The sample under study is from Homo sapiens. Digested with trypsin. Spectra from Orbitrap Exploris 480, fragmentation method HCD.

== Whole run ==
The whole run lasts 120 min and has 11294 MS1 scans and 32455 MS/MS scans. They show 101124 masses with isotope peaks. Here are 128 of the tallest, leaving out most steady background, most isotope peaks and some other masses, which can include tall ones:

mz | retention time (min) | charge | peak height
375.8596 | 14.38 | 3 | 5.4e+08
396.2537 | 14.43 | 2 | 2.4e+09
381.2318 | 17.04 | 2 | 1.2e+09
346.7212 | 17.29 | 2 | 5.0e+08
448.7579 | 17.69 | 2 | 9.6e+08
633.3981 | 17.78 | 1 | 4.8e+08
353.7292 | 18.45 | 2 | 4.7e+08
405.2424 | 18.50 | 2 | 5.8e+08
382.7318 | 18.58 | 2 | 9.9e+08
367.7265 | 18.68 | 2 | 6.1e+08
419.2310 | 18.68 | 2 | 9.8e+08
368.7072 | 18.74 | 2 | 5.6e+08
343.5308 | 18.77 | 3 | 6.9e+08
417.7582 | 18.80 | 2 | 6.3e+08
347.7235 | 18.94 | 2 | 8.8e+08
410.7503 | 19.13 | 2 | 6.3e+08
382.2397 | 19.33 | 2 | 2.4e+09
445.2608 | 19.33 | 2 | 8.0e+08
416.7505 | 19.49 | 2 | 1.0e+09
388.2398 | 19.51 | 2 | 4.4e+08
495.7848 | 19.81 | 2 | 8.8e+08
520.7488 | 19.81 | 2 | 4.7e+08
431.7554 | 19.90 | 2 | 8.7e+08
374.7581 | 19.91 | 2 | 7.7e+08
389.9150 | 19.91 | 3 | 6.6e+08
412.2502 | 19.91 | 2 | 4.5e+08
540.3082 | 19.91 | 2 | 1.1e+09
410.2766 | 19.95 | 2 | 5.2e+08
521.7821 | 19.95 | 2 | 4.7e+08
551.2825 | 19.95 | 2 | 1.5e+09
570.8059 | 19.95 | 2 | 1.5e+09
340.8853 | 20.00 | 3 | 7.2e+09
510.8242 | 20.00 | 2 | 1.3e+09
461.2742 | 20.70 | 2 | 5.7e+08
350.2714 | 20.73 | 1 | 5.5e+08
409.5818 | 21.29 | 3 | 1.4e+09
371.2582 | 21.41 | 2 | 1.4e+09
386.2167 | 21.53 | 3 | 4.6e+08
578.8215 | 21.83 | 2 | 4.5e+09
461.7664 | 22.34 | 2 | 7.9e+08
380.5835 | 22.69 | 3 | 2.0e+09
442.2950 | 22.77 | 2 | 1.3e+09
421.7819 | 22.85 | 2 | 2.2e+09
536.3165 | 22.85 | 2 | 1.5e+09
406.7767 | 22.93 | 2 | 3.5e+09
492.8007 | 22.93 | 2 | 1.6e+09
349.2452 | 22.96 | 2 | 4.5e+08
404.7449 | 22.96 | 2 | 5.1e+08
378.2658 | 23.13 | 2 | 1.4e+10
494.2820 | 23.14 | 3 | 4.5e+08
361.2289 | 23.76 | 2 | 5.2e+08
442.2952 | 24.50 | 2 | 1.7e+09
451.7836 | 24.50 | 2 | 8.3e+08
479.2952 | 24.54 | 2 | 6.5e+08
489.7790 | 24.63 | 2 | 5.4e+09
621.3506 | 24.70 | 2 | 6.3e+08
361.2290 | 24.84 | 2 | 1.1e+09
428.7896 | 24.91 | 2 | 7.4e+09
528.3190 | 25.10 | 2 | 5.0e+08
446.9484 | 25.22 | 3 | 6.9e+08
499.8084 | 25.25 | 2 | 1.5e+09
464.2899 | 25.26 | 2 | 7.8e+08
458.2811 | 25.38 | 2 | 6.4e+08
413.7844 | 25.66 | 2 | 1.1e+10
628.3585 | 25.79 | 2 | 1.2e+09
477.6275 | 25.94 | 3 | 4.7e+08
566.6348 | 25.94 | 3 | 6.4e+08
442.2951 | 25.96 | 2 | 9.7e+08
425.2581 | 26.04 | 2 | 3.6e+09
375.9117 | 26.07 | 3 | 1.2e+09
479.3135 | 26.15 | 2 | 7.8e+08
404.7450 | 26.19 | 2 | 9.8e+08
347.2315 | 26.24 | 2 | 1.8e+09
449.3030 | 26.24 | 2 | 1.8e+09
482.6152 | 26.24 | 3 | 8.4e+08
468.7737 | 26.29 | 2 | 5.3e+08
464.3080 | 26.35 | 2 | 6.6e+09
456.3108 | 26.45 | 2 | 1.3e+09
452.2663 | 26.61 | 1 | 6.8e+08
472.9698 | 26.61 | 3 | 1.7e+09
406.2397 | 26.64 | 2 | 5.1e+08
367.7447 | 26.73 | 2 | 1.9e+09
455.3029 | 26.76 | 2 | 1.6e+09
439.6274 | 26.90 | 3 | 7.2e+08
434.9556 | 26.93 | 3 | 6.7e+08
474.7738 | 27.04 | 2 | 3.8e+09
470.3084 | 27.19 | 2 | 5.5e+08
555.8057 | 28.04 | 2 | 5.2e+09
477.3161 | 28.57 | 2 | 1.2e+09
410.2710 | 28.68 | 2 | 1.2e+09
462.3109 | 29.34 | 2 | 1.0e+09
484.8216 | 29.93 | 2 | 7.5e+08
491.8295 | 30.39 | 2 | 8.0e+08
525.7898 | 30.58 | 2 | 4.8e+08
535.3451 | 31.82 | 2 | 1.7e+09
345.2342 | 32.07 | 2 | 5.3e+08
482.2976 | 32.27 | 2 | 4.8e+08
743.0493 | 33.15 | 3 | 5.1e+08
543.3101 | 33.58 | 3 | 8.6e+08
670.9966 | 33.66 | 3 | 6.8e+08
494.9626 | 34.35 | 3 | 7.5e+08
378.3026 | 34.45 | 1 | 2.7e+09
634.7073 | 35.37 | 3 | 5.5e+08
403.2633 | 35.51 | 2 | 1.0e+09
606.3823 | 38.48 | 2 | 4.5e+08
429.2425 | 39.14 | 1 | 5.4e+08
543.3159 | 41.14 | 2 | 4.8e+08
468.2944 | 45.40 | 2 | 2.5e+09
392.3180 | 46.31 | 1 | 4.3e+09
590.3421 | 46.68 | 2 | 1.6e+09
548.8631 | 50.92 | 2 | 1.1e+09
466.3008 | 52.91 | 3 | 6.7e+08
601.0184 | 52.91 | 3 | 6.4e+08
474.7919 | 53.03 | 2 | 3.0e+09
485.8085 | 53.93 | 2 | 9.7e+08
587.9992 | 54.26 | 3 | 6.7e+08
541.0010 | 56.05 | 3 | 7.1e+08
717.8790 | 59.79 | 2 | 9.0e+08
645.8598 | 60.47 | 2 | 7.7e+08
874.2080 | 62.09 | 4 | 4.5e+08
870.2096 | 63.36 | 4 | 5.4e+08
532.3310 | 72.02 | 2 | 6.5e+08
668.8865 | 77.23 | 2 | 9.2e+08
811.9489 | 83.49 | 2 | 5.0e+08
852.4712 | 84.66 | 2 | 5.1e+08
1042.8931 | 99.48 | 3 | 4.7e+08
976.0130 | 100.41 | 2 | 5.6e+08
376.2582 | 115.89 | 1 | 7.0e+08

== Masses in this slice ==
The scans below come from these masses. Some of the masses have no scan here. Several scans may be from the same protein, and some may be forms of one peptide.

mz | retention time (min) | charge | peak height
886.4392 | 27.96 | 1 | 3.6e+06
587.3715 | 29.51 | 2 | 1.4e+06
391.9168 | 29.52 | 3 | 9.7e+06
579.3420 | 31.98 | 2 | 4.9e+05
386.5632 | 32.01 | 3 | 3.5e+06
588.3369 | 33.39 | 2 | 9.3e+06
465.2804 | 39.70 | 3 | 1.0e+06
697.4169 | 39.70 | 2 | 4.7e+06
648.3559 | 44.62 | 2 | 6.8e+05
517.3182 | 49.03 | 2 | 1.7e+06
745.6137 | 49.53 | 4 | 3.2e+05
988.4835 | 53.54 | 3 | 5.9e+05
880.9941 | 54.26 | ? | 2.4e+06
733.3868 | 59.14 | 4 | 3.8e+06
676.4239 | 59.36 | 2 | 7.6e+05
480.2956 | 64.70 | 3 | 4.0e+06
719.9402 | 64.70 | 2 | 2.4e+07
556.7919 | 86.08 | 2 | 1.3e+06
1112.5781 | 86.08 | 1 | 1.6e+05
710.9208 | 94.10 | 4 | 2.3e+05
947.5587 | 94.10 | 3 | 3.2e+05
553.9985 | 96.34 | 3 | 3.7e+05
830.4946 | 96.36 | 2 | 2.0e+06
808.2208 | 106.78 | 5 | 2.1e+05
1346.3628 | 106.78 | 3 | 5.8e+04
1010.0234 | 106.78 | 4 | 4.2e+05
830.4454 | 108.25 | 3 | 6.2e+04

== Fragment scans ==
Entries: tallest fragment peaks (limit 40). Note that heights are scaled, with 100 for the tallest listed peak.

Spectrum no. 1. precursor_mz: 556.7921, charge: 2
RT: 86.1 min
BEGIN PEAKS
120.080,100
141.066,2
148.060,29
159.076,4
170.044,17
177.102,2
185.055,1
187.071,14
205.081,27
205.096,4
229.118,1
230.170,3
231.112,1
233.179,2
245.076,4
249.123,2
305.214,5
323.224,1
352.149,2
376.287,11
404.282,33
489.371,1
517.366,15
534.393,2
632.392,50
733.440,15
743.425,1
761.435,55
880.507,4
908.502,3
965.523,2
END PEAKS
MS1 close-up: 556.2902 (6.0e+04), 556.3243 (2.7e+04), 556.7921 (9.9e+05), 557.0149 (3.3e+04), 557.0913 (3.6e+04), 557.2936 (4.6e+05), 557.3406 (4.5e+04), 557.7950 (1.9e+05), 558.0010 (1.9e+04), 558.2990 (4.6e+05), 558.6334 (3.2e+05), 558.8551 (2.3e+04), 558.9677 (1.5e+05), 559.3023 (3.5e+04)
Ranking:
1. [TMTpro]-VIDQ[Deamidated]FGE (0.99)
From: Prothrombin (F2, P00734) (or a close relative)
Annotation:
148.06: y1
205.08: y2
352.15: y3
404.28: b1
517.37: b2
632.39: b3
761.44: b4
908.50: b5
965.52: b6
187.07: y2-H2O
743.43: b4-H2O
376.29: a1
489.37: a2
733.44: a4
880.51: a5
177.10: internal FG-CO
205.10: internal FG
229.12: internal ID
245.08: internal DQ[Deamidated]
120.08: Imm-F
305.21: cleaved tag

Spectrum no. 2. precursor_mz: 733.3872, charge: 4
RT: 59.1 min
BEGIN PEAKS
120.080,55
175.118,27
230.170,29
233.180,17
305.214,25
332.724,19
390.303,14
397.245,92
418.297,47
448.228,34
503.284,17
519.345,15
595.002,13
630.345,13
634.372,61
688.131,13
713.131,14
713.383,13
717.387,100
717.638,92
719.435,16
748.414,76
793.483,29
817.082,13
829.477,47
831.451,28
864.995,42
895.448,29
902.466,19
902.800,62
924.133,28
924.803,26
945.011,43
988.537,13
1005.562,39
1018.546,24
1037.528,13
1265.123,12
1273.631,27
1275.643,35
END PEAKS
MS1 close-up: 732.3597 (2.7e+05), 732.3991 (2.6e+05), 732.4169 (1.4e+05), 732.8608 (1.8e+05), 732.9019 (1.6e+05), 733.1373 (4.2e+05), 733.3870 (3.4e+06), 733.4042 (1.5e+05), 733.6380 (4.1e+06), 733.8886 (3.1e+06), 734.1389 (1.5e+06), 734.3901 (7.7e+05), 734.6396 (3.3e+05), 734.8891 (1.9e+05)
Ranking:
1. [TMTpro]-ITDNM[Oxidation]FC[Carbamidomethyl]AGYK[TMTpro]PDEGK[TMTpro]R (0.99)
From: Prothrombin (F2, P00734)
Annotation:
175.12: y1
332.72: y3²⁺
793.48: y4
397.25: y4²⁺
1005.56: y6
503.28: y6²⁺
719.44: y7²⁺
829.48: y9²⁺
865.00: y10²⁺
945.01: y11²⁺
630.35: y11³⁺
1018.55: y12²⁺
418.30: b1
519.35: b2
634.37: b3
748.41: b4
895.45: b5
988.54: y6-NH3
831.45: b5-CH4SO
390.30: a1
717.39: precursor-CH4SO⁴⁺
120.08: Imm-F
305.21: cleaved tag
717.64: precursor-CH4SO⁴⁺ 13C

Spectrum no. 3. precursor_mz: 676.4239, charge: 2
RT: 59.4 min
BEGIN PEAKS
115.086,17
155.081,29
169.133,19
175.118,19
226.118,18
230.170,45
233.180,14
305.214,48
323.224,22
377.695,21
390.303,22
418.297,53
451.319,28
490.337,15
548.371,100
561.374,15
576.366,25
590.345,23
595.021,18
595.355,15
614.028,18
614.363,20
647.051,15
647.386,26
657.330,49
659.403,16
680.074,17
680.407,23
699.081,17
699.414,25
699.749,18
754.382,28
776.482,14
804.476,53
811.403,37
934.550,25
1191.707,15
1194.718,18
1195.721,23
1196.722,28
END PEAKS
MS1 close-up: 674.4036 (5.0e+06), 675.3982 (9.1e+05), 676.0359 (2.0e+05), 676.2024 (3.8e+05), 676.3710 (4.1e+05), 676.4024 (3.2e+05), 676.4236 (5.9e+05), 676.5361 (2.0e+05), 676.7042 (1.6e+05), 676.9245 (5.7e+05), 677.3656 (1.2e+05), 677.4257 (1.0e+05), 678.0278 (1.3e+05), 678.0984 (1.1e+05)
Ranking:
1. [TMTpro]-ISAVEPK[TMTpro] (0.80)
From: LIM domain only protein 7 (LMO7, Q8WWI1), if the peptide is right
Annotation:
451.32: y1
548.37: y2
776.48: y4
934.55: y6
418.30: b1
576.37: b3
804.48: b5
659.40: y3-H2O
390.30: a1
305.21: cleaved tag

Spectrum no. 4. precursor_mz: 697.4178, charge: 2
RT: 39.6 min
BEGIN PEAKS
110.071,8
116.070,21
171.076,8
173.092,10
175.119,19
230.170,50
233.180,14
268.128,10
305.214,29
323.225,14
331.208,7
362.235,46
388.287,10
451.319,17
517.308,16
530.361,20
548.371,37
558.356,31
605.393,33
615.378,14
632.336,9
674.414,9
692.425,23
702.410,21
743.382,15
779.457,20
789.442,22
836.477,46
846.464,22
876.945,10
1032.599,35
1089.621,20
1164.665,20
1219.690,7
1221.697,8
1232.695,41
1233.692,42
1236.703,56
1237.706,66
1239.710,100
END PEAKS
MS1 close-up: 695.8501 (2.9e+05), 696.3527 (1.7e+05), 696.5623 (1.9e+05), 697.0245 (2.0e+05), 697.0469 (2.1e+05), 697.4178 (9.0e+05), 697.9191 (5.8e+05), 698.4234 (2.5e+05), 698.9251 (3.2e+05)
Ranking:
1. [TMTpro]-GPVGSSGPK[TMTpro] (0.99)
From: Collagen alpha-2(V) chain (COL5A2, P05997)
Annotation:
451.32: y1
548.37: y2
605.39: y3
692.43: y4
779.46: y5
836.48: y6
1032.60: y8
362.24: b1
558.36: b3
615.38: b4
702.41: b5
789.44: b6
846.46: b7
674.41: y4-H2O
530.36: a3
305.21: cleaved tag

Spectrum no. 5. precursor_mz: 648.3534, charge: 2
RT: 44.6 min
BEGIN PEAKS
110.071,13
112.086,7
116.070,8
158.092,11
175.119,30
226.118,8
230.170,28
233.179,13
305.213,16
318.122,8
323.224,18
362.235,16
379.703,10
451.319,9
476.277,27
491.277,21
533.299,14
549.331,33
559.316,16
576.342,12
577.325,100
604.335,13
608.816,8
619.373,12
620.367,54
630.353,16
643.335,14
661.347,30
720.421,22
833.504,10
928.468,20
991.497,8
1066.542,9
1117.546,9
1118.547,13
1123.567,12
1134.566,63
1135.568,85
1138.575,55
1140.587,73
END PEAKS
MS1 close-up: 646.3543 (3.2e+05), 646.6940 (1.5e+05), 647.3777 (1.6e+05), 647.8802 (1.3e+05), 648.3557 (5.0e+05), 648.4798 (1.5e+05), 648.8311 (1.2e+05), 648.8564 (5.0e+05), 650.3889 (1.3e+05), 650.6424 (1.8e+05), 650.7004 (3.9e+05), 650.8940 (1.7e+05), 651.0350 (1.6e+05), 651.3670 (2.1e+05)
Ranking:
1. [TMTpro]-GGSLTLQC[Carbamidomethyl]R (0.90)
From: Leukocyte immunoglobulin-like receptor subfamily B member 5 (LILRB5, O75023)
Annotation:
175.12: y1
362.24: b1
619.37: b4
720.42: b5
833.50: b6
158.09: y1-NH3
318.12: y2-NH3
112.09: Imm-R-NH3
305.21: cleaved tag

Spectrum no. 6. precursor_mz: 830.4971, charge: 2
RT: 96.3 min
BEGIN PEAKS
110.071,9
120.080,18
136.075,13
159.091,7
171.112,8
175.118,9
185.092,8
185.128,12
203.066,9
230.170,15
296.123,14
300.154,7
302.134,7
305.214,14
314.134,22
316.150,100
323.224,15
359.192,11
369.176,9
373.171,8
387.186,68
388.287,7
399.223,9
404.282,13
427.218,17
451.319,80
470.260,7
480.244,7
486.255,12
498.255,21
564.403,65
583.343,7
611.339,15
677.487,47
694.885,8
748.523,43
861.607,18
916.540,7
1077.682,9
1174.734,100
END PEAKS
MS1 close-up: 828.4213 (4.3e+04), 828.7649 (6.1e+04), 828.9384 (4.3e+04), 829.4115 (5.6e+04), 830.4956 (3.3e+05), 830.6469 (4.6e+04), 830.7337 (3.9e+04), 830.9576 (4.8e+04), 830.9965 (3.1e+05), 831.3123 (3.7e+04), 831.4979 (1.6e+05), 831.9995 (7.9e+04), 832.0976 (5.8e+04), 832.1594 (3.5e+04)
Ranking:
1. SDLAVPSELALLK[TMTpro] (0.99)
From: Galectin-3-binding protein (LGALS3BP, Q08380)
Annotation:
451.32: y1
564.40: y2
677.49: y3
748.52: y4
861.61: y5
1077.68: y7
1174.73: y8
203.07: b2
316.15: b3
387.19: b4
486.26: b5
369.18: b4-H2O
359.19: a4
171.11: internal AV
185.09: internal PS
185.13: internal LA
296.12: internal PSE-H2O
300.15: internal DLA
314.13: internal PSE
399.22: internal DLAV
427.22: internal PSEL
498.26: internal PSELA
611.34: internal PSELAL
305.21: cleaved tag

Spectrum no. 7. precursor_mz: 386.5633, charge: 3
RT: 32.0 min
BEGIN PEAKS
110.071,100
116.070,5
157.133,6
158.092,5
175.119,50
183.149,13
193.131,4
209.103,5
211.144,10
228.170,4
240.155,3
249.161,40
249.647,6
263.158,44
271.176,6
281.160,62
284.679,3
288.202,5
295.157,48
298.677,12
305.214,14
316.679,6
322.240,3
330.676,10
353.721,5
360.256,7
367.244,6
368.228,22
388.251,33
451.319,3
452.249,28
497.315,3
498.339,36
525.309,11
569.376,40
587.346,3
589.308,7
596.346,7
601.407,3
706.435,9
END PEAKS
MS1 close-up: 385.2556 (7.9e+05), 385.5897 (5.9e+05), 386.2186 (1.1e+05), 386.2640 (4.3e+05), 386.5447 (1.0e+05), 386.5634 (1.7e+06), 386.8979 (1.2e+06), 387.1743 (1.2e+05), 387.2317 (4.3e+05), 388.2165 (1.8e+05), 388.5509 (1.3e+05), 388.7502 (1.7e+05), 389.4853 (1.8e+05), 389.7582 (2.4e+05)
Ranking:
1. [TMTpro]-M[Oxidation]HAIPLR (0.99)
From: Guanine nucleotide-binding protein subunit beta-4 (GNB4, Q9HAV0)
Annotation:
175.12: y1
288.20: y2
193.13: y3²⁺
498.34: y4
569.38: y5
706.44: y6
353.72: y6²⁺
452.25: b1
589.31: b2
295.16: b2²⁺
330.68: b3²⁺
158.09: y1-NH3
271.18: y2-NH3
367.24: y3-H2O
368.23: y3-NH3
525.31: b2-CH4SO
596.35: b3-CH4SO
183.15: internal IP-CO
209.10: internal HA
211.14: internal IP
110.07: Imm-H
305.21: cleaved tag

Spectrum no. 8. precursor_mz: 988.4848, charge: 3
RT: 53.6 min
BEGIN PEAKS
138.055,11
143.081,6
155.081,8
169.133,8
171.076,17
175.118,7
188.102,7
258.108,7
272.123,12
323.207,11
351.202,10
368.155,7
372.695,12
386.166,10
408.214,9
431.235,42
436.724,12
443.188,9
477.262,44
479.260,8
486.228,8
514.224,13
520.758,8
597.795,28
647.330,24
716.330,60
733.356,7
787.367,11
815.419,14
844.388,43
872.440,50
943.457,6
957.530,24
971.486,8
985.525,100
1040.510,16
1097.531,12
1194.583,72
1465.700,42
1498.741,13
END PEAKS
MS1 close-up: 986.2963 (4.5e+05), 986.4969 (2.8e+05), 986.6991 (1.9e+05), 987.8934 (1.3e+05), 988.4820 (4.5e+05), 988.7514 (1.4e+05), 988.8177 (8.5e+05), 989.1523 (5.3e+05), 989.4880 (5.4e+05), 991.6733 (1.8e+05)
Ranking:
1. [TMTpro]-GDP[Oxidation]GPAGLP[Oxidation]GSQGAP[Oxidation]GTPGPVGAP[Oxidation]GDAGQR (0.75)
From: Collagen alpha-2(V) chain (COL5A2, P05997), if the peptide is right
Annotation:
175.12: y1
431.24: y4
716.33: y7
787.37: y8
844.39: y9
943.46: y10
1040.51: y11
520.76: y11²⁺
1097.53: y12
1194.58: y13
597.80: y13²⁺
1465.70: y16
733.36: y16²⁺
477.26: b2
647.33: b4
815.42: b6
872.44: b7
985.53: b8
1498.74: b14
957.53: a8
143.08: internal P[Oxidation]G-CO
155.08: internal GP
171.08: internal P[Oxidation]G
258.11: internal P[Oxidation]GS
272.12: internal P[Oxidation]GT
351.20: internal PGPV
386.17: internal P[Oxidation]GSQ
443.19: internal P[Oxidation]GSQG
479.26: internal PGPVGA
514.22: internal P[Oxidation]GSQGA

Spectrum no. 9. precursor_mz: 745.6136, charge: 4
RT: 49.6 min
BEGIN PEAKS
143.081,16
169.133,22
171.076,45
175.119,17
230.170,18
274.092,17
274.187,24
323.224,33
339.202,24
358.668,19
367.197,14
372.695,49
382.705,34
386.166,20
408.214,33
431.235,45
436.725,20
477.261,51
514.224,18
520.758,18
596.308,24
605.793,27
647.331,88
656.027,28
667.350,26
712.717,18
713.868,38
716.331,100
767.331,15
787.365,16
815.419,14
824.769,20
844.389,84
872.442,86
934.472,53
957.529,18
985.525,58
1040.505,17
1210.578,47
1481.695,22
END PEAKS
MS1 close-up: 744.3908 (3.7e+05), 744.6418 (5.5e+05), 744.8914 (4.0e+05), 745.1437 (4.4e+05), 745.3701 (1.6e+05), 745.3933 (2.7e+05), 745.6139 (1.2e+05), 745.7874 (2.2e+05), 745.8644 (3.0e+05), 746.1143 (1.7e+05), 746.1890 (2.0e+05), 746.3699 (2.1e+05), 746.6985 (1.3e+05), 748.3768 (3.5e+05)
Ranking:
1. [TMTpro]-GDP[Oxidation]GPAGLP[Oxidation]GSQGAP[Oxidation]GTP[Oxidation]GPVGAP[Oxidation]GDAGQR (0.40)
From: Collagen alpha-2(V) chain (COL5A2, P05997), if the peptide is right
Annotation:
175.12: y1
431.24: y4
716.33: y7
358.67: y7²⁺
787.37: y8
844.39: y9
1040.51: y11
520.76: y11²⁺
1210.58: y13
605.79: y13²⁺
1481.70: y16
477.26: b2
647.33: b4
815.42: b6
872.44: b7
985.53: b8
957.53: a8
143.08: internal P[Oxidation]G-CO
171.08: internal P[Oxidation]G
339.20: internal PAGL
367.20: internal P[Oxidation]GPV
386.17: internal P[Oxidation]GSQ
514.22: internal P[Oxidation]GSQGA

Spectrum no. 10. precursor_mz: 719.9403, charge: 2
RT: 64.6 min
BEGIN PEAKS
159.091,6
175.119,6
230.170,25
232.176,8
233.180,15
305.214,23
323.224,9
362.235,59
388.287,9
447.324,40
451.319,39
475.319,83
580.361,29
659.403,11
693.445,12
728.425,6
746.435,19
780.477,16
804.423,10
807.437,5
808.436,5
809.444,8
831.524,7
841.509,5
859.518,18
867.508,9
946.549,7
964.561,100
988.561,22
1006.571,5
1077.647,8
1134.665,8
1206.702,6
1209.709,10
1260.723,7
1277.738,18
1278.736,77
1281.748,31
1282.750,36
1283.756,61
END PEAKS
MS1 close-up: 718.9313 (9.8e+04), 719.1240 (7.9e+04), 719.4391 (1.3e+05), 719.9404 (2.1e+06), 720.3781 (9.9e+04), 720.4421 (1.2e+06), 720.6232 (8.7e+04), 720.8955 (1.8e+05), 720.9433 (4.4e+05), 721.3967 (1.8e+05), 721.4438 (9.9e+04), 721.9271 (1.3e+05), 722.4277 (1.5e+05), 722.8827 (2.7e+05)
Ranking:
1. [TMTpro]-GLPSSIEK[TMTpro] (0.99)
From: Immunoglobulin heavy constant gamma 4 (IGHG4, P01861)
Annotation:
451.32: y1
580.36: y2
693.45: y3
780.48: y4
867.51: y5
964.56: y6
1077.65: y7
362.24: b1
475.32: b2
659.40: b4
746.44: b5
859.52: b6
988.56: b7
946.55: y6-H2O
728.43: b5-H2O
841.51: b6-H2O
447.32: a2
831.52: a6
305.21: cleaved tag

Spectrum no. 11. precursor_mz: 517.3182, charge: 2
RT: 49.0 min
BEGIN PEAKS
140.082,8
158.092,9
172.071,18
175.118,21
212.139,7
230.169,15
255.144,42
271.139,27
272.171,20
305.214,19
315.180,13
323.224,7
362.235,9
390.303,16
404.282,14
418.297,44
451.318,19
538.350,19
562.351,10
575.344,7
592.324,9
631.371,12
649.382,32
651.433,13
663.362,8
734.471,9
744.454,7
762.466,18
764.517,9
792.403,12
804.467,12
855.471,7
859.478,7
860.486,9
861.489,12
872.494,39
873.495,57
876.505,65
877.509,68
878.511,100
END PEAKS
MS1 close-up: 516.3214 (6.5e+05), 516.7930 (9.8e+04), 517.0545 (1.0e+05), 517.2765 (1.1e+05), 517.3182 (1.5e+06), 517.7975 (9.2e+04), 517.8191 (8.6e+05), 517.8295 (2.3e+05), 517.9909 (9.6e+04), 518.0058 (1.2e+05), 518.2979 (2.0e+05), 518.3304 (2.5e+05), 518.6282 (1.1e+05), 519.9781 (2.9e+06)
Ranking:
1. [TMTpro]-VSASLPR (0.50)
2. [TMTpro]-GISSLPR (0.30)
Annotation, assuming the first:
175.12: y1
272.17: y2
404.28: b1
562.35: b3
649.38: b4
762.47: b5
158.09: y1-NH3
255.14: y2-NH3
631.37: b4-H2O
744.45: b5-H2O
734.47: a5
305.21: cleaved tag

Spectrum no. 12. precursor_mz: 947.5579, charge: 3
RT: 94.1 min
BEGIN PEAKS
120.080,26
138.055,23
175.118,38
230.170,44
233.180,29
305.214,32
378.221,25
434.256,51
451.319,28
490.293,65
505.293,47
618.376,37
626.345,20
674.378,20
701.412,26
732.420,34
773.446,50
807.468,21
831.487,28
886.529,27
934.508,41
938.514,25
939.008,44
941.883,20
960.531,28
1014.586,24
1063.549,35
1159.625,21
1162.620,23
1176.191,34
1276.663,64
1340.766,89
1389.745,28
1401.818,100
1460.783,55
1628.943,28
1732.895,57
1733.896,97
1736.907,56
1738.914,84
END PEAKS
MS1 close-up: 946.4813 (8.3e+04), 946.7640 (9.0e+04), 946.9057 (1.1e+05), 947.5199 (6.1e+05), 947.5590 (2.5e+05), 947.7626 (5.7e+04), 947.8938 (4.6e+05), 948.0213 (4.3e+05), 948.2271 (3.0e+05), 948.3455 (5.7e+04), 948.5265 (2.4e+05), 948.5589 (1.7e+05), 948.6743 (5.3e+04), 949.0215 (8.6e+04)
Ranking:
1. [TMTpro]-GQPSVLQVVNLPIVERPVC[Carbamidomethyl]K[TMTpro] (0.90)
From: Prothrombin (F2, P00734)
Annotation:
451.32: y1
807.47: y4
1401.82: y9
701.41: y9²⁺
1628.94: y11
1176.19: y18²⁺
490.29: b2
674.38: b4
773.45: b5
886.53: b6
1014.59: b7
941.88: precursor-NH3³⁺
305.21: cleaved tag

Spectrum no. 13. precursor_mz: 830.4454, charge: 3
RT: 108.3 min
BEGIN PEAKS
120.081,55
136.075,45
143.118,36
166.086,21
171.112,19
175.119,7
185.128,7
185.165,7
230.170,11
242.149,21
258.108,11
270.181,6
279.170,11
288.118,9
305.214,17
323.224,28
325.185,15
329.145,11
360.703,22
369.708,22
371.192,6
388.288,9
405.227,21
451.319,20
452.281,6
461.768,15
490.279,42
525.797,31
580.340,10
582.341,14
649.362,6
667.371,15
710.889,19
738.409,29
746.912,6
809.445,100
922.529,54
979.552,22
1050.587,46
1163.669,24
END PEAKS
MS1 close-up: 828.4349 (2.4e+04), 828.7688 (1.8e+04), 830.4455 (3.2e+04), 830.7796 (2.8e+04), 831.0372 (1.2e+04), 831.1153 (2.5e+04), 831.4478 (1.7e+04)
Ranking:
1. [TMTpro]-FQSAAIGALQEASEAYLVGLF (0.99)
From: Histone H3.3 (H3-3A, P84243)
Annotation:
166.09: y1
279.17: y2
452.28: b1
580.34: b2
667.37: b3
738.41: b4
809.45: b5
922.53: b6
979.55: b7
1050.59: b8
1163.67: b9
649.36: b3-H2O
143.12: internal IG-CO
171.11: internal IG
185.13: internal AI
242.15: internal LQ
258.11: internal QE
270.18: internal LVG
288.12: internal EAS
329.15: internal QEA
371.19: internal LQE
120.08: Imm-F
136.08: Imm-Y
305.21: cleaved tag

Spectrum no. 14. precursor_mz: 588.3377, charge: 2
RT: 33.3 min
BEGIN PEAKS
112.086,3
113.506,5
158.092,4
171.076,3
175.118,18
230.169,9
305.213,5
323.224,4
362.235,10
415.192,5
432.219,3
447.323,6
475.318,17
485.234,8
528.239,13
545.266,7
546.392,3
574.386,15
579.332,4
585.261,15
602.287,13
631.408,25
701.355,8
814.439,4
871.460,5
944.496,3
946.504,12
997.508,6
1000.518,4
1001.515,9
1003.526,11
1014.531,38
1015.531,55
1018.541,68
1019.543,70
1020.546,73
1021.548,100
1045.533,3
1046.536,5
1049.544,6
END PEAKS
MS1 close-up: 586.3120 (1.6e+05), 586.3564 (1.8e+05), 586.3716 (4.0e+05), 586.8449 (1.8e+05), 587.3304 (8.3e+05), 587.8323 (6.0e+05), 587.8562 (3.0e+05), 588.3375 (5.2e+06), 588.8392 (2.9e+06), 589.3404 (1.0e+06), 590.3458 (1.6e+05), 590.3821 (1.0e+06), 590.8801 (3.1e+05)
Ranking:
1. [TMTpro]-GLVGP[Oxidation]P[Oxidation]GSR (0.75)
From: Collagen alpha-2(V) chain (COL5A2, P05997), if the peptide is right
Annotation:
175.12: y1
432.22: y4
545.27: y5
602.29: y6
701.36: y7
814.44: y8
362.24: b1
475.32: b2
574.39: b3
631.41: b4
158.09: y1-NH3
415.19: y4-NH3
528.24: y5-NH3
585.26: y6-NH3
447.32: a2
546.39: a3
579.33: precursor-H2O²⁺
112.09: Imm-R-NH3
305.21: cleaved tag

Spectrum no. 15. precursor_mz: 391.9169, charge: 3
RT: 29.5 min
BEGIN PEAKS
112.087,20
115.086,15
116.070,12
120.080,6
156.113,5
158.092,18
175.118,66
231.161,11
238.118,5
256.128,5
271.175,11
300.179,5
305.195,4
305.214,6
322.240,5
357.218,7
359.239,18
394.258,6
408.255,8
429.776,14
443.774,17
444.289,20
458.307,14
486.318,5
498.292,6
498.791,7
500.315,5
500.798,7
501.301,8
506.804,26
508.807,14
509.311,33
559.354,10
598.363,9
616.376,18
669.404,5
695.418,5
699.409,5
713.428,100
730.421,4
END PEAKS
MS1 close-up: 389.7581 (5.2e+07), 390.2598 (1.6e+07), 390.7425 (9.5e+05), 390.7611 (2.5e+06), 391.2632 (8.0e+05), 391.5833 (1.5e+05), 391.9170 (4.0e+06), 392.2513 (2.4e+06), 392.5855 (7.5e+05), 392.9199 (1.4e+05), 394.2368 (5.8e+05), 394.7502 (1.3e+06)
Ranking:
1. [TMTpro]-RPGTVALR (0.99)
From: Histone H3.3 (H3-3A, P84243) (or a close relative)
Annotation:
175.12: y1
359.24: y3
458.31: y4
559.35: y5
616.38: y6
713.43: y7
357.22: y7²⁺
231.16: b1²⁺
408.26: b5²⁺
443.77: b6²⁺
500.32: b7²⁺
158.09: y1-NH3
271.18: y2-NH3
300.18: y6-NH3²⁺
695.42: y7-H2O
598.36: b3-NH3
699.41: b4-NH3
238.12: internal PGT-H2O
256.13: internal PGT
112.09: Imm-R-NH3
305.21: cleaved tag

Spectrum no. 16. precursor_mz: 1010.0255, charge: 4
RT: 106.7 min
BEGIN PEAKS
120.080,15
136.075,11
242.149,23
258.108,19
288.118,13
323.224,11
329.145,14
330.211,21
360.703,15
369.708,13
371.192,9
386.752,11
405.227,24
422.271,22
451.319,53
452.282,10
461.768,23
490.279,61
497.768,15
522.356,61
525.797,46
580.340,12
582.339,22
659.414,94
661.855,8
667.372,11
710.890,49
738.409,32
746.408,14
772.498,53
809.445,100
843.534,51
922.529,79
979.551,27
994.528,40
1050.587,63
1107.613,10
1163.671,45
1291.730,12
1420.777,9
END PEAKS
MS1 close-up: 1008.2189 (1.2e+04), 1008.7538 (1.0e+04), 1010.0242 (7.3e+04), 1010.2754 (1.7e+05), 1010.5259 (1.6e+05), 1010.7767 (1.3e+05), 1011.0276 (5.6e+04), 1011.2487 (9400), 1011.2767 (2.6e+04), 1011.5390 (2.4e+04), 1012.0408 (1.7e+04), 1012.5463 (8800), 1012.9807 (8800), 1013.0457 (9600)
Relative to scan 13, the neutral mass is about 1547.76 Da heavier. The peaks in common include scan 13's b2, b3, b4, b5, b6, b7, b8 and b9.
Ranking:
1. [TMTpro]-FQSAAIGALQEASEAYLVGLFEDTNLC[Trioxidation]AIHAK[TMTpro] (0.90)
From: Histone H3.3 (H3-3A, P84243)
Annotation:
451.32: y1
522.36: y2
659.41: y3
330.21: y3²⁺
772.50: y4
386.75: y4²⁺
843.53: y5
422.27: y5²⁺
994.53: y6
497.77: y6²⁺
1107.61: y7
661.86: y9²⁺
452.28: b1
580.34: b2
667.37: b3
738.41: b4
809.45: b5
922.53: b6
979.55: b7
1050.59: b8
1163.67: b9
1291.73: b10
1420.78: b11
242.15: internal LQ
258.11: internal QE
288.12: internal EAS
329.15: internal QEA
371.19: internal LQE
120.08: Imm-F
136.08: Imm-Y

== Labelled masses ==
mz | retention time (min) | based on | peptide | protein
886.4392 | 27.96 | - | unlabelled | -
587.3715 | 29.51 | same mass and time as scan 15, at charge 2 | [TMTpro]-RPGTVALR | H3-3A (or a close relative)
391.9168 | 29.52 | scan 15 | [TMTpro]-RPGTVALR | H3-3A (or a close relative)
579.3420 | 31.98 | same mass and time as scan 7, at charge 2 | [TMTpro]-M[Oxidation]HAIPLR | GNB4
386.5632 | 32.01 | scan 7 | [TMTpro]-M[Oxidation]HAIPLR | GNB4
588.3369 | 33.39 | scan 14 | [TMTpro]-GLVGP[Oxidation]P[Oxidation]GSR (uncertain) | COL5A2, if the peptide is right
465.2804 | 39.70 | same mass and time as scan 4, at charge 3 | [TMTpro]-GPVGSSGPK[TMTpro] | COL5A2
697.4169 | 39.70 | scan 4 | [TMTpro]-GPVGSSGPK[TMTpro] | COL5A2
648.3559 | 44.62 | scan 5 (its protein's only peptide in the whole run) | [TMTpro]-GGSLTLQC[Carbamidomethyl]R | LILRB5 (rests on one peptide)
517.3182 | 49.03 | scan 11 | [TMTpro]-VSASLPR (uncertain) | -
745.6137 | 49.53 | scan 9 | [TMTpro]-GDP[Oxidation]GPAGLP[Oxidation]GSQGAP[Oxidation]GTP[Oxidation]GPVGAP[Oxidation]GDAGQR (only a guess) | COL5A2, if the peptide is right
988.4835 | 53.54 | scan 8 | [TMTpro]-GDP[Oxidation]GPAGLP[Oxidation]GSQGAP[Oxidation]GTPGPVGAP[Oxidation]GDAGQR (uncertain) | COL5A2, if the peptide is right
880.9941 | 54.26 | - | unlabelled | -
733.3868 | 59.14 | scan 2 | [TMTpro]-ITDNM[Oxidation]FC[Carbamidomethyl]AGYK[TMTpro]PDEGK[TMTpro]R | F2
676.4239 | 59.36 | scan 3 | [TMTpro]-ISAVEPK[TMTpro] (uncertain) | LMO7, if the peptide is right
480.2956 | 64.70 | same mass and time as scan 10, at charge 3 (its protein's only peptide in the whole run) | [TMTpro]-GLPSSIEK[TMTpro] | IGHG4 (rests on one peptide)
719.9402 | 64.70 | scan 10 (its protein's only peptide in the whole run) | [TMTpro]-GLPSSIEK[TMTpro] | IGHG4 (rests on one peptide)
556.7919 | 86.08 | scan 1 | [TMTpro]-VIDQ[Deamidated]FGE | F2 (or a close relative)
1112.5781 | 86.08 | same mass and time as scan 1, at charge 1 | [TMTpro]-VIDQ[Deamidated]FGE | F2 (or a close relative)
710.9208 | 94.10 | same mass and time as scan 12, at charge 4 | [TMTpro]-GQPSVLQVVNLPIVERPVC[Carbamidomethyl]K[TMTpro] | F2
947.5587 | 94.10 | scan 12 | [TMTpro]-GQPSVLQVVNLPIVERPVC[Carbamidomethyl]K[TMTpro] | F2
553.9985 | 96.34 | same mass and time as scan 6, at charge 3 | SDLAVPSELALLK[TMTpro] | LGALS3BP
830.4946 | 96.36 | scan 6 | SDLAVPSELALLK[TMTpro] | LGALS3BP
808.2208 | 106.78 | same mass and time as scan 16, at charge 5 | [TMTpro]-FQSAAIGALQEASEAYLVGLFEDTNLC[Trioxidation]AIHAK[TMTpro] | H3-3A
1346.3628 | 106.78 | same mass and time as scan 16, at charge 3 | [TMTpro]-FQSAAIGALQEASEAYLVGLFEDTNLC[Trioxidation]AIHAK[TMTpro] | H3-3A
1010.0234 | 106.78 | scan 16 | [TMTpro]-FQSAAIGALQEASEAYLVGLFEDTNLC[Trioxidation]AIHAK[TMTpro] | H3-3A
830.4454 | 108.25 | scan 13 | [TMTpro]-FQSAAIGALQEASEAYLVGLF | H3-3A

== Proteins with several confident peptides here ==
- Scans 1, 2 and 12: 3 peptides of Prothrombin (F2, P00734). These scans cover residues 518-537, 544-560 and 616-622 of its 622 residues. 1 of the peptides could also come from a close relative.
- Scans 13, 15 and 16: 3 peptides of Histone H3.3 (H3-3A, P84243). These scans cover residues 43-50 and 85-116 of its 136 residues. 1 of the peptides could also come from a close relative.